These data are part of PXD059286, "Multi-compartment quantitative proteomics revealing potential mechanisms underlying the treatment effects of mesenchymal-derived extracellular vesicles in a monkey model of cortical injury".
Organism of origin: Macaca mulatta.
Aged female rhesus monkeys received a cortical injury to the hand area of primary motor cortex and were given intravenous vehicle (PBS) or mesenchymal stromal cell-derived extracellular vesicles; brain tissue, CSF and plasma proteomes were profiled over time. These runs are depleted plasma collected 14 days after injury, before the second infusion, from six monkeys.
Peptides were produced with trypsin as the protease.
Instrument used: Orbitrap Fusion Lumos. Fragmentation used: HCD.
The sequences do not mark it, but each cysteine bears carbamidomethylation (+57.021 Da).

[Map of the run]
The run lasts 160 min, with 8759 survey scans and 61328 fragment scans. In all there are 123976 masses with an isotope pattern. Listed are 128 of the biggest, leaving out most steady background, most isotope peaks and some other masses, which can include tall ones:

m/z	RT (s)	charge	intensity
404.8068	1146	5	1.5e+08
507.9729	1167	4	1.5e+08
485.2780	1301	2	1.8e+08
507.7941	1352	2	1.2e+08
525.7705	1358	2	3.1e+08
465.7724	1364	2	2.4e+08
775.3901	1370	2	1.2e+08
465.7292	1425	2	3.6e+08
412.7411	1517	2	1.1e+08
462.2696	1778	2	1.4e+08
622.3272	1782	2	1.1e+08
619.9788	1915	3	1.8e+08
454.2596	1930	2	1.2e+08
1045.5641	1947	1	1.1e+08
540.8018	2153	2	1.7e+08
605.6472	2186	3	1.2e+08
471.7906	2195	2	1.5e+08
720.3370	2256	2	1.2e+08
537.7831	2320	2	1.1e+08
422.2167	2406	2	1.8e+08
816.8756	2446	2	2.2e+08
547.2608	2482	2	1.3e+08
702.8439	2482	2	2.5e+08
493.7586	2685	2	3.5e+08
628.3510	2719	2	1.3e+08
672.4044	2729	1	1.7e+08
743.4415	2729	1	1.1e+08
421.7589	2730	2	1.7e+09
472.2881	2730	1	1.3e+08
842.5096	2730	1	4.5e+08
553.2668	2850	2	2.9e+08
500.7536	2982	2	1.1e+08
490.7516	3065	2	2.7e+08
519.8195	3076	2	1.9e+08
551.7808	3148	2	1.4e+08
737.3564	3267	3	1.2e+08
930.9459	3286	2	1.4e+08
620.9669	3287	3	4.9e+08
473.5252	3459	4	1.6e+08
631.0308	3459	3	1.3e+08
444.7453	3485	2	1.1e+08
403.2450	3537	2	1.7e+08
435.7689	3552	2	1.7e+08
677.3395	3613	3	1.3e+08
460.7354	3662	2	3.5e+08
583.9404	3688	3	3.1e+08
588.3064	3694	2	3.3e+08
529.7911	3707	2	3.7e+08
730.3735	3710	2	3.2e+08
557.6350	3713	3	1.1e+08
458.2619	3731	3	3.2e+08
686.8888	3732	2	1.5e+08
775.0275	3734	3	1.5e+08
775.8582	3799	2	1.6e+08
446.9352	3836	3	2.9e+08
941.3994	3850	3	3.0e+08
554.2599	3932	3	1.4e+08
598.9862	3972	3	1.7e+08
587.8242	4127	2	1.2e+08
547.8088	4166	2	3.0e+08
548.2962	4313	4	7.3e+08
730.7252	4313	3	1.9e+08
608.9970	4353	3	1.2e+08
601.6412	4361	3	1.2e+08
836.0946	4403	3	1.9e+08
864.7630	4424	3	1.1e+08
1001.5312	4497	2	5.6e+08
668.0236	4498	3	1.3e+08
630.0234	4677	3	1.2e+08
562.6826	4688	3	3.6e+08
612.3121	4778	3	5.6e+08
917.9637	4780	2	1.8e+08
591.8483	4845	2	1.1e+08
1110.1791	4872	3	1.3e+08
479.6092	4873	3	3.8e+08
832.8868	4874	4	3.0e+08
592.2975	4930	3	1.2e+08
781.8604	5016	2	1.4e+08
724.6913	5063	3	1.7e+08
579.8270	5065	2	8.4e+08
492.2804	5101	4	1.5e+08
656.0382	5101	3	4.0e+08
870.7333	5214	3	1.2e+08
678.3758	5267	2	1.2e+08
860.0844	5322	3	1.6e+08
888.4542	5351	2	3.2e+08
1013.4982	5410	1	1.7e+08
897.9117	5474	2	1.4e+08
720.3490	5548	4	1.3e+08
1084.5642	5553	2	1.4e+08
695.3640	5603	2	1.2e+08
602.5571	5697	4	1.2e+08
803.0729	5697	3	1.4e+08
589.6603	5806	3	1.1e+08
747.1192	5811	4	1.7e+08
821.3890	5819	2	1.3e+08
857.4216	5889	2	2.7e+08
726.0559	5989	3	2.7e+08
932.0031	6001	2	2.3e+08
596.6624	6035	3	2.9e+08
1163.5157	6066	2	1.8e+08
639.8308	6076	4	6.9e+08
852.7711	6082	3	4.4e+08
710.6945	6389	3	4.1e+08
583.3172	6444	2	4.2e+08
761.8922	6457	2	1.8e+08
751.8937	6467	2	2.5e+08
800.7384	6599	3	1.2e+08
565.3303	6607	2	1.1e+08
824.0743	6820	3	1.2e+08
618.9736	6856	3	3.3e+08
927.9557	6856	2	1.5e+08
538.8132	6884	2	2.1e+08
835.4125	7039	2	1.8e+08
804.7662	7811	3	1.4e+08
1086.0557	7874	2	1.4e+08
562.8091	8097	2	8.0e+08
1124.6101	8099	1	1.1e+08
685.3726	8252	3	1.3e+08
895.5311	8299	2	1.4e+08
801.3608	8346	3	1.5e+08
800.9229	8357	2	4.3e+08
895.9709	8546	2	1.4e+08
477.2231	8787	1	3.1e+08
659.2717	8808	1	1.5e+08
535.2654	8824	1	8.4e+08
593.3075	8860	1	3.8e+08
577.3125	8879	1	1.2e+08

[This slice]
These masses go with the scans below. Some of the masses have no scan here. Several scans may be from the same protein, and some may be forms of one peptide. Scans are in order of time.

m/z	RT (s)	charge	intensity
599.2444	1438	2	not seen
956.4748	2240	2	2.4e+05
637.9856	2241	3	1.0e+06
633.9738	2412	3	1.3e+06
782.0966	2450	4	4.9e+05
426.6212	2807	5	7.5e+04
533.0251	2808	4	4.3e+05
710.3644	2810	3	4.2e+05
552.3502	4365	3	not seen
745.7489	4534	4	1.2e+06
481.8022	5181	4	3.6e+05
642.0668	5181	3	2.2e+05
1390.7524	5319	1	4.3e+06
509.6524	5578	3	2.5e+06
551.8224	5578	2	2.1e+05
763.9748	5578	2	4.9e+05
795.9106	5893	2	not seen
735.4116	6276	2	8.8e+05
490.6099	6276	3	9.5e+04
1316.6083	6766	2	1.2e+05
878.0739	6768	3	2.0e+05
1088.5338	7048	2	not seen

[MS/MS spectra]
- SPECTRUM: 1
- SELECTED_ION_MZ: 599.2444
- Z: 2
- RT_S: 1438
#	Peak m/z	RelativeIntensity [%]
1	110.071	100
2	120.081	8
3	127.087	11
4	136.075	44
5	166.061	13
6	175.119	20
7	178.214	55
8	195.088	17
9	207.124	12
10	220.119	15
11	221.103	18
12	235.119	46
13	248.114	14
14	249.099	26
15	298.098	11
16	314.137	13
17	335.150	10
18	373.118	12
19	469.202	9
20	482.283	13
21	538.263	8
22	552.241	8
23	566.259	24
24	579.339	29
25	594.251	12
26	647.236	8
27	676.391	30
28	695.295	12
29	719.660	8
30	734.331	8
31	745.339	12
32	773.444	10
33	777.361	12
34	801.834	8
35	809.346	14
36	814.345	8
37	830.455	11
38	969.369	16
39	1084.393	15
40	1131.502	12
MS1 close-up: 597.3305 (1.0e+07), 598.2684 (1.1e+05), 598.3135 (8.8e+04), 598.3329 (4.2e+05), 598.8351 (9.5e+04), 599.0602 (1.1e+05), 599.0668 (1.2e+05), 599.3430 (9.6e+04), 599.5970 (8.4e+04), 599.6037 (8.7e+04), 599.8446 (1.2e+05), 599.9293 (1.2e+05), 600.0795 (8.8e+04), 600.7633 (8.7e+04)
Best candidate: IDCNTCVCR - 90%
Source protein: von Willebrand factor (VWF, A0A1D5R0L5)
Peaks accounted for:
mz,ion
175.119,y1+
335.150,y2+
594.251,y4+
695.295,y5+
809.346,y6+
969.369,y7+
1084.393,y8+

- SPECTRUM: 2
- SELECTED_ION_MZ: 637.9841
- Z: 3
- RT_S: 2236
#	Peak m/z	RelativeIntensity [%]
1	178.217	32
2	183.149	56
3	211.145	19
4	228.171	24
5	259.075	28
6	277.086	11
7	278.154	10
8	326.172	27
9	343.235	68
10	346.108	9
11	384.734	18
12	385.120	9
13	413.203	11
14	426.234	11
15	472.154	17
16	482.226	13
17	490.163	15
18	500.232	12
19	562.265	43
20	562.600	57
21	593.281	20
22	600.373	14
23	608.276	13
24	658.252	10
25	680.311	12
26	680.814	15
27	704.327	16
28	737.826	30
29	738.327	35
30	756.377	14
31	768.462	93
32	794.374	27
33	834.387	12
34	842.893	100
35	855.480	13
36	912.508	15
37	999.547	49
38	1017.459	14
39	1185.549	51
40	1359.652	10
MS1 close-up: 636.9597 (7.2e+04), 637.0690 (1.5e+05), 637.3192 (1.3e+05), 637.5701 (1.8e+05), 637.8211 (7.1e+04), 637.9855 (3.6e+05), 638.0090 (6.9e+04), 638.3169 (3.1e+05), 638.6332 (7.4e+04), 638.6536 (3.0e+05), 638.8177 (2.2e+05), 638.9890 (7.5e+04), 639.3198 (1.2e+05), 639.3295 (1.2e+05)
Best candidate: KVPLDSSPATCHNNLMK - 98%
Source protein: von Willebrand factor (VWF, A0A1D5R0L5)
Peaks accounted for:
mz,ion
278.154,y2+
756.377,y6+
1017.459,y8+
1185.549,y10+
593.281,y10++
680.311,y12++
737.826,y13++
794.374,y14++
842.893,y15++
562.265,y15+++
228.171,b2+
500.232,y8-H2O++
834.387,y15-NH3++
211.145,b2-NH3+
326.172,internal PLD
413.203,internal PLDS
562.600,y15+++ 13C
680.814,y12++ 13C
738.327,y13++ 13C

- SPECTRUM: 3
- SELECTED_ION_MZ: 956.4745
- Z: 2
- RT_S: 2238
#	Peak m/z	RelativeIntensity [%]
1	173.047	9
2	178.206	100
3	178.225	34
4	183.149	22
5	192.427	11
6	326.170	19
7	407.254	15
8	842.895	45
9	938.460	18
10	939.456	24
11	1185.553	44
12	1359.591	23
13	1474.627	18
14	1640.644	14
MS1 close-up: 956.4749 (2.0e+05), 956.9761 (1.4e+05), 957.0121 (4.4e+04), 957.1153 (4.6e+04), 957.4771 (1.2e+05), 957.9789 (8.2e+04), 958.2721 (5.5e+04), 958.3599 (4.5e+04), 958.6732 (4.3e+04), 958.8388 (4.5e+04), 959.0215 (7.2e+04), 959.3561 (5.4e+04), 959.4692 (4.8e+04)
Best candidate: KVPLDSSPATCHNNLMK - 90%
Source protein: von Willebrand factor (VWF, A0A1D5R0L5)
Peaks accounted for:
mz,ion
1185.553,y10+
1359.591,y12+
1474.627,y13+
842.895,y15++
326.170,internal PLD

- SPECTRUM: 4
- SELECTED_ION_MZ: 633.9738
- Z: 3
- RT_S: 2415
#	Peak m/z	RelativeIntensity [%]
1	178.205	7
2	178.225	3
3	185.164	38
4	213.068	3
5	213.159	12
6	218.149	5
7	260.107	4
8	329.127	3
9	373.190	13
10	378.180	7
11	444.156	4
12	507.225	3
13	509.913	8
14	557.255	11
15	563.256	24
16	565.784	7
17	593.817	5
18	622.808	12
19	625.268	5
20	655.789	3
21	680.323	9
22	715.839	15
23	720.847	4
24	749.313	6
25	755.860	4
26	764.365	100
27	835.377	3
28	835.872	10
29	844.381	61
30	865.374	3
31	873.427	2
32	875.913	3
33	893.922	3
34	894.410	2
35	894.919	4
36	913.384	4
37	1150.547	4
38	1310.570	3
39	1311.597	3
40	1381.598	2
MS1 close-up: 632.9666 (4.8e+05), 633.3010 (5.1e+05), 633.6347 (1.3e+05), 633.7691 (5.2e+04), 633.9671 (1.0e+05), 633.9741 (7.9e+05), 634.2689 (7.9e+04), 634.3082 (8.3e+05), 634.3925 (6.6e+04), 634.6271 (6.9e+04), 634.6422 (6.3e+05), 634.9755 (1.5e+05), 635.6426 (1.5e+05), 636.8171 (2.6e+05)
Best candidate: LVCPADNPRAEGLECAK - 99%
Source protein: von Willebrand factor (VWF, A0A1D5R0L5)
Peaks accounted for:
mz,ion
218.149,y2+
378.180,y3+
507.225,y4+
565.784,y10++
622.808,y11++
680.323,y12++
715.839,y13++
764.365,y14++
509.913,y14+++
844.381,y15++
563.256,y15+++
893.922,y16++
213.159,b2+
373.190,b3+
755.860,y14-NH3++
835.377,y15-H2O++
835.872,y15-NH3++
185.164,a2+
260.107,internal VC
329.127,internal CPA
444.156,internal CPAD

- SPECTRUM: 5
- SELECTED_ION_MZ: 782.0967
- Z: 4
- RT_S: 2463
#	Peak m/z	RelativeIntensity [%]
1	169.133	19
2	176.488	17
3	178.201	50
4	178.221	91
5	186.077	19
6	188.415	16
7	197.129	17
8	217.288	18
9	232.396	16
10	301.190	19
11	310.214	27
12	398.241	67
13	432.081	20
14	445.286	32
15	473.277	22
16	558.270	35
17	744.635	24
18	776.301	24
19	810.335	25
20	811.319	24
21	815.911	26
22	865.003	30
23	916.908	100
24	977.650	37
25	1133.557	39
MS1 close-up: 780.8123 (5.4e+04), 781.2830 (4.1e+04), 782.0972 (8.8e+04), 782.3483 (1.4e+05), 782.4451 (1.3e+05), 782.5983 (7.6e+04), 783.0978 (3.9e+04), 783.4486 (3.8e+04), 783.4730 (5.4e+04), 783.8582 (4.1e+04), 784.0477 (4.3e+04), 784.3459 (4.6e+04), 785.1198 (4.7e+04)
Best candidate: VTCQHPEPLACPVQCVEGCHAHCPPGK - 60%
Source protein: von Willebrand factor (VWF, A0A1D5R0L5), if the peptide is right
Peaks accounted for:
mz,ion
301.190,y3+
398.241,y4+
558.270,y5+
916.908,y16++
1133.557,b10+
810.335,y14-NH3++

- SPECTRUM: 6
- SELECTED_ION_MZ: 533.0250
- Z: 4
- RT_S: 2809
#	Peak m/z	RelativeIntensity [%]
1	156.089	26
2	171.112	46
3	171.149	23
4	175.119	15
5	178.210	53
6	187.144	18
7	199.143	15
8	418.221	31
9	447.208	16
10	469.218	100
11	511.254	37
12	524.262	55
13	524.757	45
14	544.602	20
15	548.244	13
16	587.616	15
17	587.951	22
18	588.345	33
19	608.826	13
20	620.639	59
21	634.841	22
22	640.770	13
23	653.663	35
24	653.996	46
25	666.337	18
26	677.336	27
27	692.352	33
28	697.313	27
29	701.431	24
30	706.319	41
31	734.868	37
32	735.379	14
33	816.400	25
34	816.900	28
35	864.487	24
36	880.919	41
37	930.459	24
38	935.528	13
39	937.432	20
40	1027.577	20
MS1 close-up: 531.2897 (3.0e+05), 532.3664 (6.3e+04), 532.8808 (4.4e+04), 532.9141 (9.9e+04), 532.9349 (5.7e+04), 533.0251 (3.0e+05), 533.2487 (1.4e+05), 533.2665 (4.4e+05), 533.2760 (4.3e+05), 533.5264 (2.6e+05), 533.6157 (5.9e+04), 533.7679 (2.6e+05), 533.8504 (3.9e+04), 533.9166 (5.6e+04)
Best candidate: VAVVEYHDGSHAYIGLKDR - 99%
Source protein: von Willebrand factor (VWF, A0A1D5R0L5)
Peaks accounted for:
mz,ion
175.119,y1+
588.345,y5+
701.431,y6+
864.487,y7+
935.528,y8+
608.826,y11++
666.337,y12++
734.868,y13++
816.400,y14++
544.602,y14+++
880.919,y15++
587.616,y15+++
930.459,y16++
620.639,y16+++
653.663,y17+++
677.336,y18+++
171.112,b2+
587.951,y15+++ 13C
653.996,y17+++ 13C
816.900,y14++ 13C

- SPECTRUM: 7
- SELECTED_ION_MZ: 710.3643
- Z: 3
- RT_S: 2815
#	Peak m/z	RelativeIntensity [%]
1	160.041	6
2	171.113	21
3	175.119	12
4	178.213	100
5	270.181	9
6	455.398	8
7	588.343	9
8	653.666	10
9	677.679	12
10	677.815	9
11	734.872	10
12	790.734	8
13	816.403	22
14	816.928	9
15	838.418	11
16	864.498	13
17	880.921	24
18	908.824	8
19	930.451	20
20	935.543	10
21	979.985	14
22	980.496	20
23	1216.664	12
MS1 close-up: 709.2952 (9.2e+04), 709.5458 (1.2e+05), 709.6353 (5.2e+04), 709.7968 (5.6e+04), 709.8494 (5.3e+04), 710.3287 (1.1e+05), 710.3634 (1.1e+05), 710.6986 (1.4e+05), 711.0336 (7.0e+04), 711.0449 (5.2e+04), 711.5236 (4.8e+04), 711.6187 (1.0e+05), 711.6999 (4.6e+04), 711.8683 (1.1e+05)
Same neutral mass as scan 6, at another charge and at about the same time. The peaks in common include that scan's y5+, y7+, y8+, y13++, y14++, y15++, y16++ and y17+++.
Best candidate: VAVVEYHDGSHAYIGLKDR - 99%
Source protein: von Willebrand factor (VWF, A0A1D5R0L5)
Peaks accounted for:
mz,ion
175.119,y1+
588.343,y5+
864.498,y7+
935.543,y8+
1216.664,y11+
734.872,y13++
816.403,y14++
880.921,y15++
930.451,y16++
979.985,y17++
653.666,y17+++
171.113,b2+
270.181,b3+

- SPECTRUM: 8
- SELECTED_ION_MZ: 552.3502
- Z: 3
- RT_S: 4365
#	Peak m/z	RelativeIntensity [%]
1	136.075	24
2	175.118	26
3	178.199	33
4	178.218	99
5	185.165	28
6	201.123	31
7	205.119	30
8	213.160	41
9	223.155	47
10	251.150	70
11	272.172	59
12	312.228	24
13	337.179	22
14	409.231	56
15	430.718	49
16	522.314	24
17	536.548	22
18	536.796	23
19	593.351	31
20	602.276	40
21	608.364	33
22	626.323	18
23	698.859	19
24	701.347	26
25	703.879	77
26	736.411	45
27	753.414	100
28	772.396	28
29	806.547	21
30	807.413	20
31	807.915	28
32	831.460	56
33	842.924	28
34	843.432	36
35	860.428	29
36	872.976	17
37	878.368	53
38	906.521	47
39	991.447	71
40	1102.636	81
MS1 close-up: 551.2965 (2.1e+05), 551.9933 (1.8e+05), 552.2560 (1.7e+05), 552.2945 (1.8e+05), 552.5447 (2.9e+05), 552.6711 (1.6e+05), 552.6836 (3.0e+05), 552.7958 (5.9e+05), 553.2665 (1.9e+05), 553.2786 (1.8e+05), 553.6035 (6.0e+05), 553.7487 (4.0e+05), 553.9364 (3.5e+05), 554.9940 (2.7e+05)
Best candidate: KVIVIPVGIGPHANLK - 90%
Source protein: von Willebrand factor (VWF, A0A1D5R0L5)
Peaks accounted for:
mz,ion
736.411,y7+
906.521,y9+
1102.636,y11+
608.364,y12++
806.547,b8+
Further peaks fit a co-eluting peptide: HLFM[Oxidation]GVVSLRSPSGEALHPR [z=4] - y1+ 175.118, b2+ 251.150, y2+ 272.172, y3+ 409.231, y4+ 522.314, y5+ 593.351, b5+ 602.276, b6+ 701.347

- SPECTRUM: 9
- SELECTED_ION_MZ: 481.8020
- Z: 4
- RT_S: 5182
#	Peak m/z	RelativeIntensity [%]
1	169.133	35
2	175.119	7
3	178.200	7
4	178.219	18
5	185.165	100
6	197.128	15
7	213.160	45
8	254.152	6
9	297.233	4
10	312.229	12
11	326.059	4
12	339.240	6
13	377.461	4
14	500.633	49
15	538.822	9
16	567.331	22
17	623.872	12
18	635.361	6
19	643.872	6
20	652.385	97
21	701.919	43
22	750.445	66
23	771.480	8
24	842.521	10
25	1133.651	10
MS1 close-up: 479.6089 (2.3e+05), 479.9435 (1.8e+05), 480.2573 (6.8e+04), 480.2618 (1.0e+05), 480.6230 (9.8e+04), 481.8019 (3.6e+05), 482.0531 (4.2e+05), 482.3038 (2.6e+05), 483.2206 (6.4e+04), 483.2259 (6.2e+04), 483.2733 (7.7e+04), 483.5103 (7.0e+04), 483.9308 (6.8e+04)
Best candidate: VIVIPVGIGPHANLKQIR - 99%
Source protein: von Willebrand factor (VWF, A0A1D5R0L5)
Peaks accounted for:
mz,ion
175.119,y1+
771.480,y6+
842.521,y7+
538.822,y9++
1133.651,y10+
567.331,y10++
623.872,y11++
652.385,y12++
701.919,y13++
750.445,y14++
500.633,y14+++
213.160,b2+
312.229,b3+
643.872,y12-NH3++
185.165,a2+
169.133,internal PV-CO
197.128,internal PV
254.152,internal PVG

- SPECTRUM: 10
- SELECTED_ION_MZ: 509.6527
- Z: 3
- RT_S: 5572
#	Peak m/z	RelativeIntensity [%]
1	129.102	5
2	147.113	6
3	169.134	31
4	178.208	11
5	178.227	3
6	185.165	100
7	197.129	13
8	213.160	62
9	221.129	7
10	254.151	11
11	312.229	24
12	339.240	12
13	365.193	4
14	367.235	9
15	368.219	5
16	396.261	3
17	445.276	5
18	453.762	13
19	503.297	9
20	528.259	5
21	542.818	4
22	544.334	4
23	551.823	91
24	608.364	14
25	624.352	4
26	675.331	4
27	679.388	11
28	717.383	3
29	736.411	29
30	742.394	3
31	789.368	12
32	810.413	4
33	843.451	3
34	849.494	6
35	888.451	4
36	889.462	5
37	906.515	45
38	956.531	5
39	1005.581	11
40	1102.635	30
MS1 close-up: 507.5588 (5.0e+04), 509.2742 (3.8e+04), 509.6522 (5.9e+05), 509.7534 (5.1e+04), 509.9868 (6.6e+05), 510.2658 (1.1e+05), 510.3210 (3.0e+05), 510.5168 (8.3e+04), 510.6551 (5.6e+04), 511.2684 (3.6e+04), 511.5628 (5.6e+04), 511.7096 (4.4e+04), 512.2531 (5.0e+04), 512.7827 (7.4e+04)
Against scan 8, the neutral mass is about 128.09 Da lighter. The peaks in common include that scan's y7+, y9+, y11+ and y12++.
Best candidate: VIVIPVGIGPHANLK - 99%
Source protein: von Willebrand factor (VWF, A0A1D5R0L5)
Peaks accounted for:
mz,ion
147.113,y1+
445.276,y4+
679.388,y6+
736.411,y7+
849.494,y8+
906.515,y9+
453.762,y9++
1005.581,y10+
503.297,y10++
1102.635,y11+
551.823,y11++
608.364,y12++
213.160,b2+
312.229,b3+
129.102,y1-H2O+
185.165,a2+
169.134,internal PV-CO
197.129,internal PV
254.151,internal PVG
367.235,internal IPVG

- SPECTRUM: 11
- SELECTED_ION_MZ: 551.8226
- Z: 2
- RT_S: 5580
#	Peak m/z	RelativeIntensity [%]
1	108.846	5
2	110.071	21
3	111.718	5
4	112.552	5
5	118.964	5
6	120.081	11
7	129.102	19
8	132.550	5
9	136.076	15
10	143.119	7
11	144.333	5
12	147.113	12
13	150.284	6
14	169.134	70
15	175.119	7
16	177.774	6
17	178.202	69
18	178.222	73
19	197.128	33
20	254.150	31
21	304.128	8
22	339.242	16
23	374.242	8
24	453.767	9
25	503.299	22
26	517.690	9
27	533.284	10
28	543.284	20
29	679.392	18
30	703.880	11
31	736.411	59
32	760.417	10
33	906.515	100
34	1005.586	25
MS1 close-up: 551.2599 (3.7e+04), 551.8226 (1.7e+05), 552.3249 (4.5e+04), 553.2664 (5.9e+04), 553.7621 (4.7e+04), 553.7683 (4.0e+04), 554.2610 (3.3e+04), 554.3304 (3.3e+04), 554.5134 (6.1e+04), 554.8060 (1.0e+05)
Compared with scan 10, the neutral mass is about 424.31 Da lighter. The two peak together, so the shorter may have broken off the longer in the ion source. Shared peaks include scan 10's y1+, y6+, y7+, y9+, y9++, y10+ and y10++.
Best candidate: PVGIGPHANLK - 99%
Source protein: von Willebrand factor (VWF, A0A1D5R0L5)
Peaks accounted for:
mz,ion
147.113,y1+
374.242,y3+
679.392,y6+
736.411,y7+
906.515,y9+
453.767,y9++
1005.586,y10+
503.299,y10++
197.128,b2+
254.150,b3+
129.102,y1-H2O+
169.134,a2+
533.284,internal PHANL
110.071,immonium H

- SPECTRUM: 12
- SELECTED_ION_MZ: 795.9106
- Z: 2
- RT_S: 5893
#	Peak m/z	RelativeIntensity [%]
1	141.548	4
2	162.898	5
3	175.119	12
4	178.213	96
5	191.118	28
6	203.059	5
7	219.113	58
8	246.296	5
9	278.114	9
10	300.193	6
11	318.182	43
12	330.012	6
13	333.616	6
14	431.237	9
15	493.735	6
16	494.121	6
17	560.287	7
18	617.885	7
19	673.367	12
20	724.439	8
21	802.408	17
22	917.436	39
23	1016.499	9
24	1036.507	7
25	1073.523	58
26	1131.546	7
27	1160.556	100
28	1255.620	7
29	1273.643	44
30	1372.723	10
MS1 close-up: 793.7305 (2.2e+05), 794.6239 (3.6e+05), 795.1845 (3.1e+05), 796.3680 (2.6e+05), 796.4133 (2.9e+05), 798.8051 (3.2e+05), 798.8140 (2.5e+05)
Best candidate: AFVLSGVDELEQQR - 99%
Source protein: von Willebrand factor (VWF, A0A1D5R0L5)
Peaks accounted for:
mz,ion
175.119,y1+
431.237,y3+
673.367,y5+
802.408,y6+
917.436,y7+
1016.499,y8+
1073.523,y9+
1160.556,y10+
1273.643,y11+
1372.723,y12+
219.113,b2+
318.182,b3+
1255.620,y11-H2O+
191.118,a2+
300.193,internal VLS

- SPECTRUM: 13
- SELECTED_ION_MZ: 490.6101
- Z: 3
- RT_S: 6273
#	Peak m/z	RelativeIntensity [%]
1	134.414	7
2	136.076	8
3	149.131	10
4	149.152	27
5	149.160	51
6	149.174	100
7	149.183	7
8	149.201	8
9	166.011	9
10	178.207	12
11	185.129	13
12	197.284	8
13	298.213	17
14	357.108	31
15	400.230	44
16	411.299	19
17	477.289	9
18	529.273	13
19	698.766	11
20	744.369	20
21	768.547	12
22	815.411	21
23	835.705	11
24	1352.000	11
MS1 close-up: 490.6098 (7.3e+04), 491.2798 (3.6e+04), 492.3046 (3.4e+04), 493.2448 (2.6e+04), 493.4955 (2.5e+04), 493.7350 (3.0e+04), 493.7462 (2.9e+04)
Best candidate: IALLLMASQEPQR - 99%
Source protein: von Willebrand factor (VWF, A0A1D5R0L5)
Peaks accounted for:
mz,ion
400.230,y3+
529.273,y4+
744.369,y6+
815.411,y7+
185.129,b2+
298.213,b3+
411.299,b4+

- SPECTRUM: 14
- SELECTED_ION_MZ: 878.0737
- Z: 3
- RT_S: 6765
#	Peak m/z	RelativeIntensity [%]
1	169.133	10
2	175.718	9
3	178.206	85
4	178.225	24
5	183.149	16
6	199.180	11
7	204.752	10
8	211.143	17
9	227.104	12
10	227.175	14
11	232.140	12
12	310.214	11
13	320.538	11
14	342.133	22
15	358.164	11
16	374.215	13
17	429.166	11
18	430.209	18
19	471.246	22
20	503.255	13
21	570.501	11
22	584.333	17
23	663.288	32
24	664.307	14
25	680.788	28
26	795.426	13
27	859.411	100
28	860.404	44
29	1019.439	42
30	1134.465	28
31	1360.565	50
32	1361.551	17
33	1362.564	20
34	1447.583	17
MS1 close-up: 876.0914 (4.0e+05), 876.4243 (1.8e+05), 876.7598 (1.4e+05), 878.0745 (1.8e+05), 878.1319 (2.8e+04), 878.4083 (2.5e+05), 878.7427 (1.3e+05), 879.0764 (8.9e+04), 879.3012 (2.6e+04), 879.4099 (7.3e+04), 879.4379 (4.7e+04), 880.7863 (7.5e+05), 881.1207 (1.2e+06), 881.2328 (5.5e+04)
Best candidate: ILDELLQTCVSPEDCPVCEAAGR - 99%
Source protein: von Willebrand factor (VWF, A0A1D5R0L5)
Peaks accounted for:
mz,ion
232.140,y2+
374.215,y4+
503.255,y5+
663.288,y6+
859.411,y8+
430.209,y8++
1019.439,y9+
1134.465,y10+
1360.565,y12+
680.788,y12++
1447.583,y13+
227.175,b2+
471.246,b4+
584.333,b5+
199.180,a2+
227.104,internal PE
342.133,internal PED
358.164,internal LDE

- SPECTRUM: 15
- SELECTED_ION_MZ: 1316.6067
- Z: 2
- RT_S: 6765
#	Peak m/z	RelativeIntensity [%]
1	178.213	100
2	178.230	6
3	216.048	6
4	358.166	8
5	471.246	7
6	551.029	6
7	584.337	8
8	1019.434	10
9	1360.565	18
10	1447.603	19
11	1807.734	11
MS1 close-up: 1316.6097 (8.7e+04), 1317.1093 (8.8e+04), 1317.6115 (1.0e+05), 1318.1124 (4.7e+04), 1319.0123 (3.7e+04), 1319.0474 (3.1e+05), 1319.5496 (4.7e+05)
Same neutral mass as scan 14, at another charge and at about the same time. Shared peaks include scan 14's b4+, b5+, y9+, y12+ and y13+.
Best candidate: ILDELLQTCVSPEDCPVCEAAGR - 90%
Source protein: von Willebrand factor (VWF, A0A1D5R0L5)
Peaks accounted for:
mz,ion
1019.434,y9+
1360.565,y12+
1447.603,y13+
1807.734,y16+
471.246,b4+
584.337,b5+

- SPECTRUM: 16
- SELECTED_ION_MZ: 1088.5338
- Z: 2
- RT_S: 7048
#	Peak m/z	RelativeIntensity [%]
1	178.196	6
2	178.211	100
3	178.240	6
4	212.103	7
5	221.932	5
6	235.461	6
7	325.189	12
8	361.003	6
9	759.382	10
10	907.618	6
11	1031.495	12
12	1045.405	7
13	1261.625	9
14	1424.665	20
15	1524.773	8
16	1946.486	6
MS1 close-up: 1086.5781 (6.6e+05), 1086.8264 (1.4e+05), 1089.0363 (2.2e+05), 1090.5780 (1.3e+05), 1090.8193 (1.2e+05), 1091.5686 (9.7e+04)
Best candidate: EQAPNLVYMVTGNPASDEIK - 60%
Source protein: von Willebrand factor (VWF, A0A1D5R0L5), if the peptide is right
Peaks accounted for:
mz,ion
759.382,y7+
1031.495,y10+
1261.625,y12+
1424.665,y13+
325.189,internal PNL

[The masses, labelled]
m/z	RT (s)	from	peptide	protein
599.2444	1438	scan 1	IDCNTCVCR	VWF
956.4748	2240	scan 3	KVPLDSSPATCHNNLMK	VWF
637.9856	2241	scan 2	KVPLDSSPATCHNNLMK	VWF
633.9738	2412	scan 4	LVCPADNPRAEGLECAK	VWF
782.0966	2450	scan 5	VTCQHPEPLACPVQCVEGCHAHCPPGK (uncertain)	VWF, if the peptide is right
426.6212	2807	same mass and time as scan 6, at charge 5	VAVVEYHDGSHAYIGLKDR	VWF
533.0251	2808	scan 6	VAVVEYHDGSHAYIGLKDR	VWF
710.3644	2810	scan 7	VAVVEYHDGSHAYIGLKDR	VWF
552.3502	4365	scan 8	KVIVIPVGIGPHANLK	VWF
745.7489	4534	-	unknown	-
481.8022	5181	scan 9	VIVIPVGIGPHANLKQIR	VWF
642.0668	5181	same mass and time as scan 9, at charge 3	VIVIPVGIGPHANLKQIR	VWF
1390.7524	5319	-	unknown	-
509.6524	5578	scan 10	VIVIPVGIGPHANLK	VWF
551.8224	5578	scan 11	PVGIGPHANLK	VWF
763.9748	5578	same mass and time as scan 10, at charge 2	VIVIPVGIGPHANLK	VWF
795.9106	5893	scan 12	AFVLSGVDELEQQR	VWF
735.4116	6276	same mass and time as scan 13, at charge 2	IALLLMASQEPQR	VWF
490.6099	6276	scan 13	IALLLMASQEPQR	VWF
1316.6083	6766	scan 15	ILDELLQTCVSPEDCPVCEAAGR	VWF
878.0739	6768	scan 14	ILDELLQTCVSPEDCPVCEAAGR	VWF
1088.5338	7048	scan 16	EQAPNLVYMVTGNPASDEIK (uncertain)	VWF, if the peptide is right

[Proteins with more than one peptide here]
- Scans 1, 2, 3, 4, 6, 7, 8, 9, 10, 11, 12, 13, 14 and 15: 11 peptides of von Willebrand factor (VWF, A0A1D5R0L5). These scans cover residues 900-916, 970-978, 1162-1178, 1308-1330, 1442-1460, 1506-1518, 1534-1552 and 1563-1576 of its 2888 residues. Scans 5 and 16 may belong here too.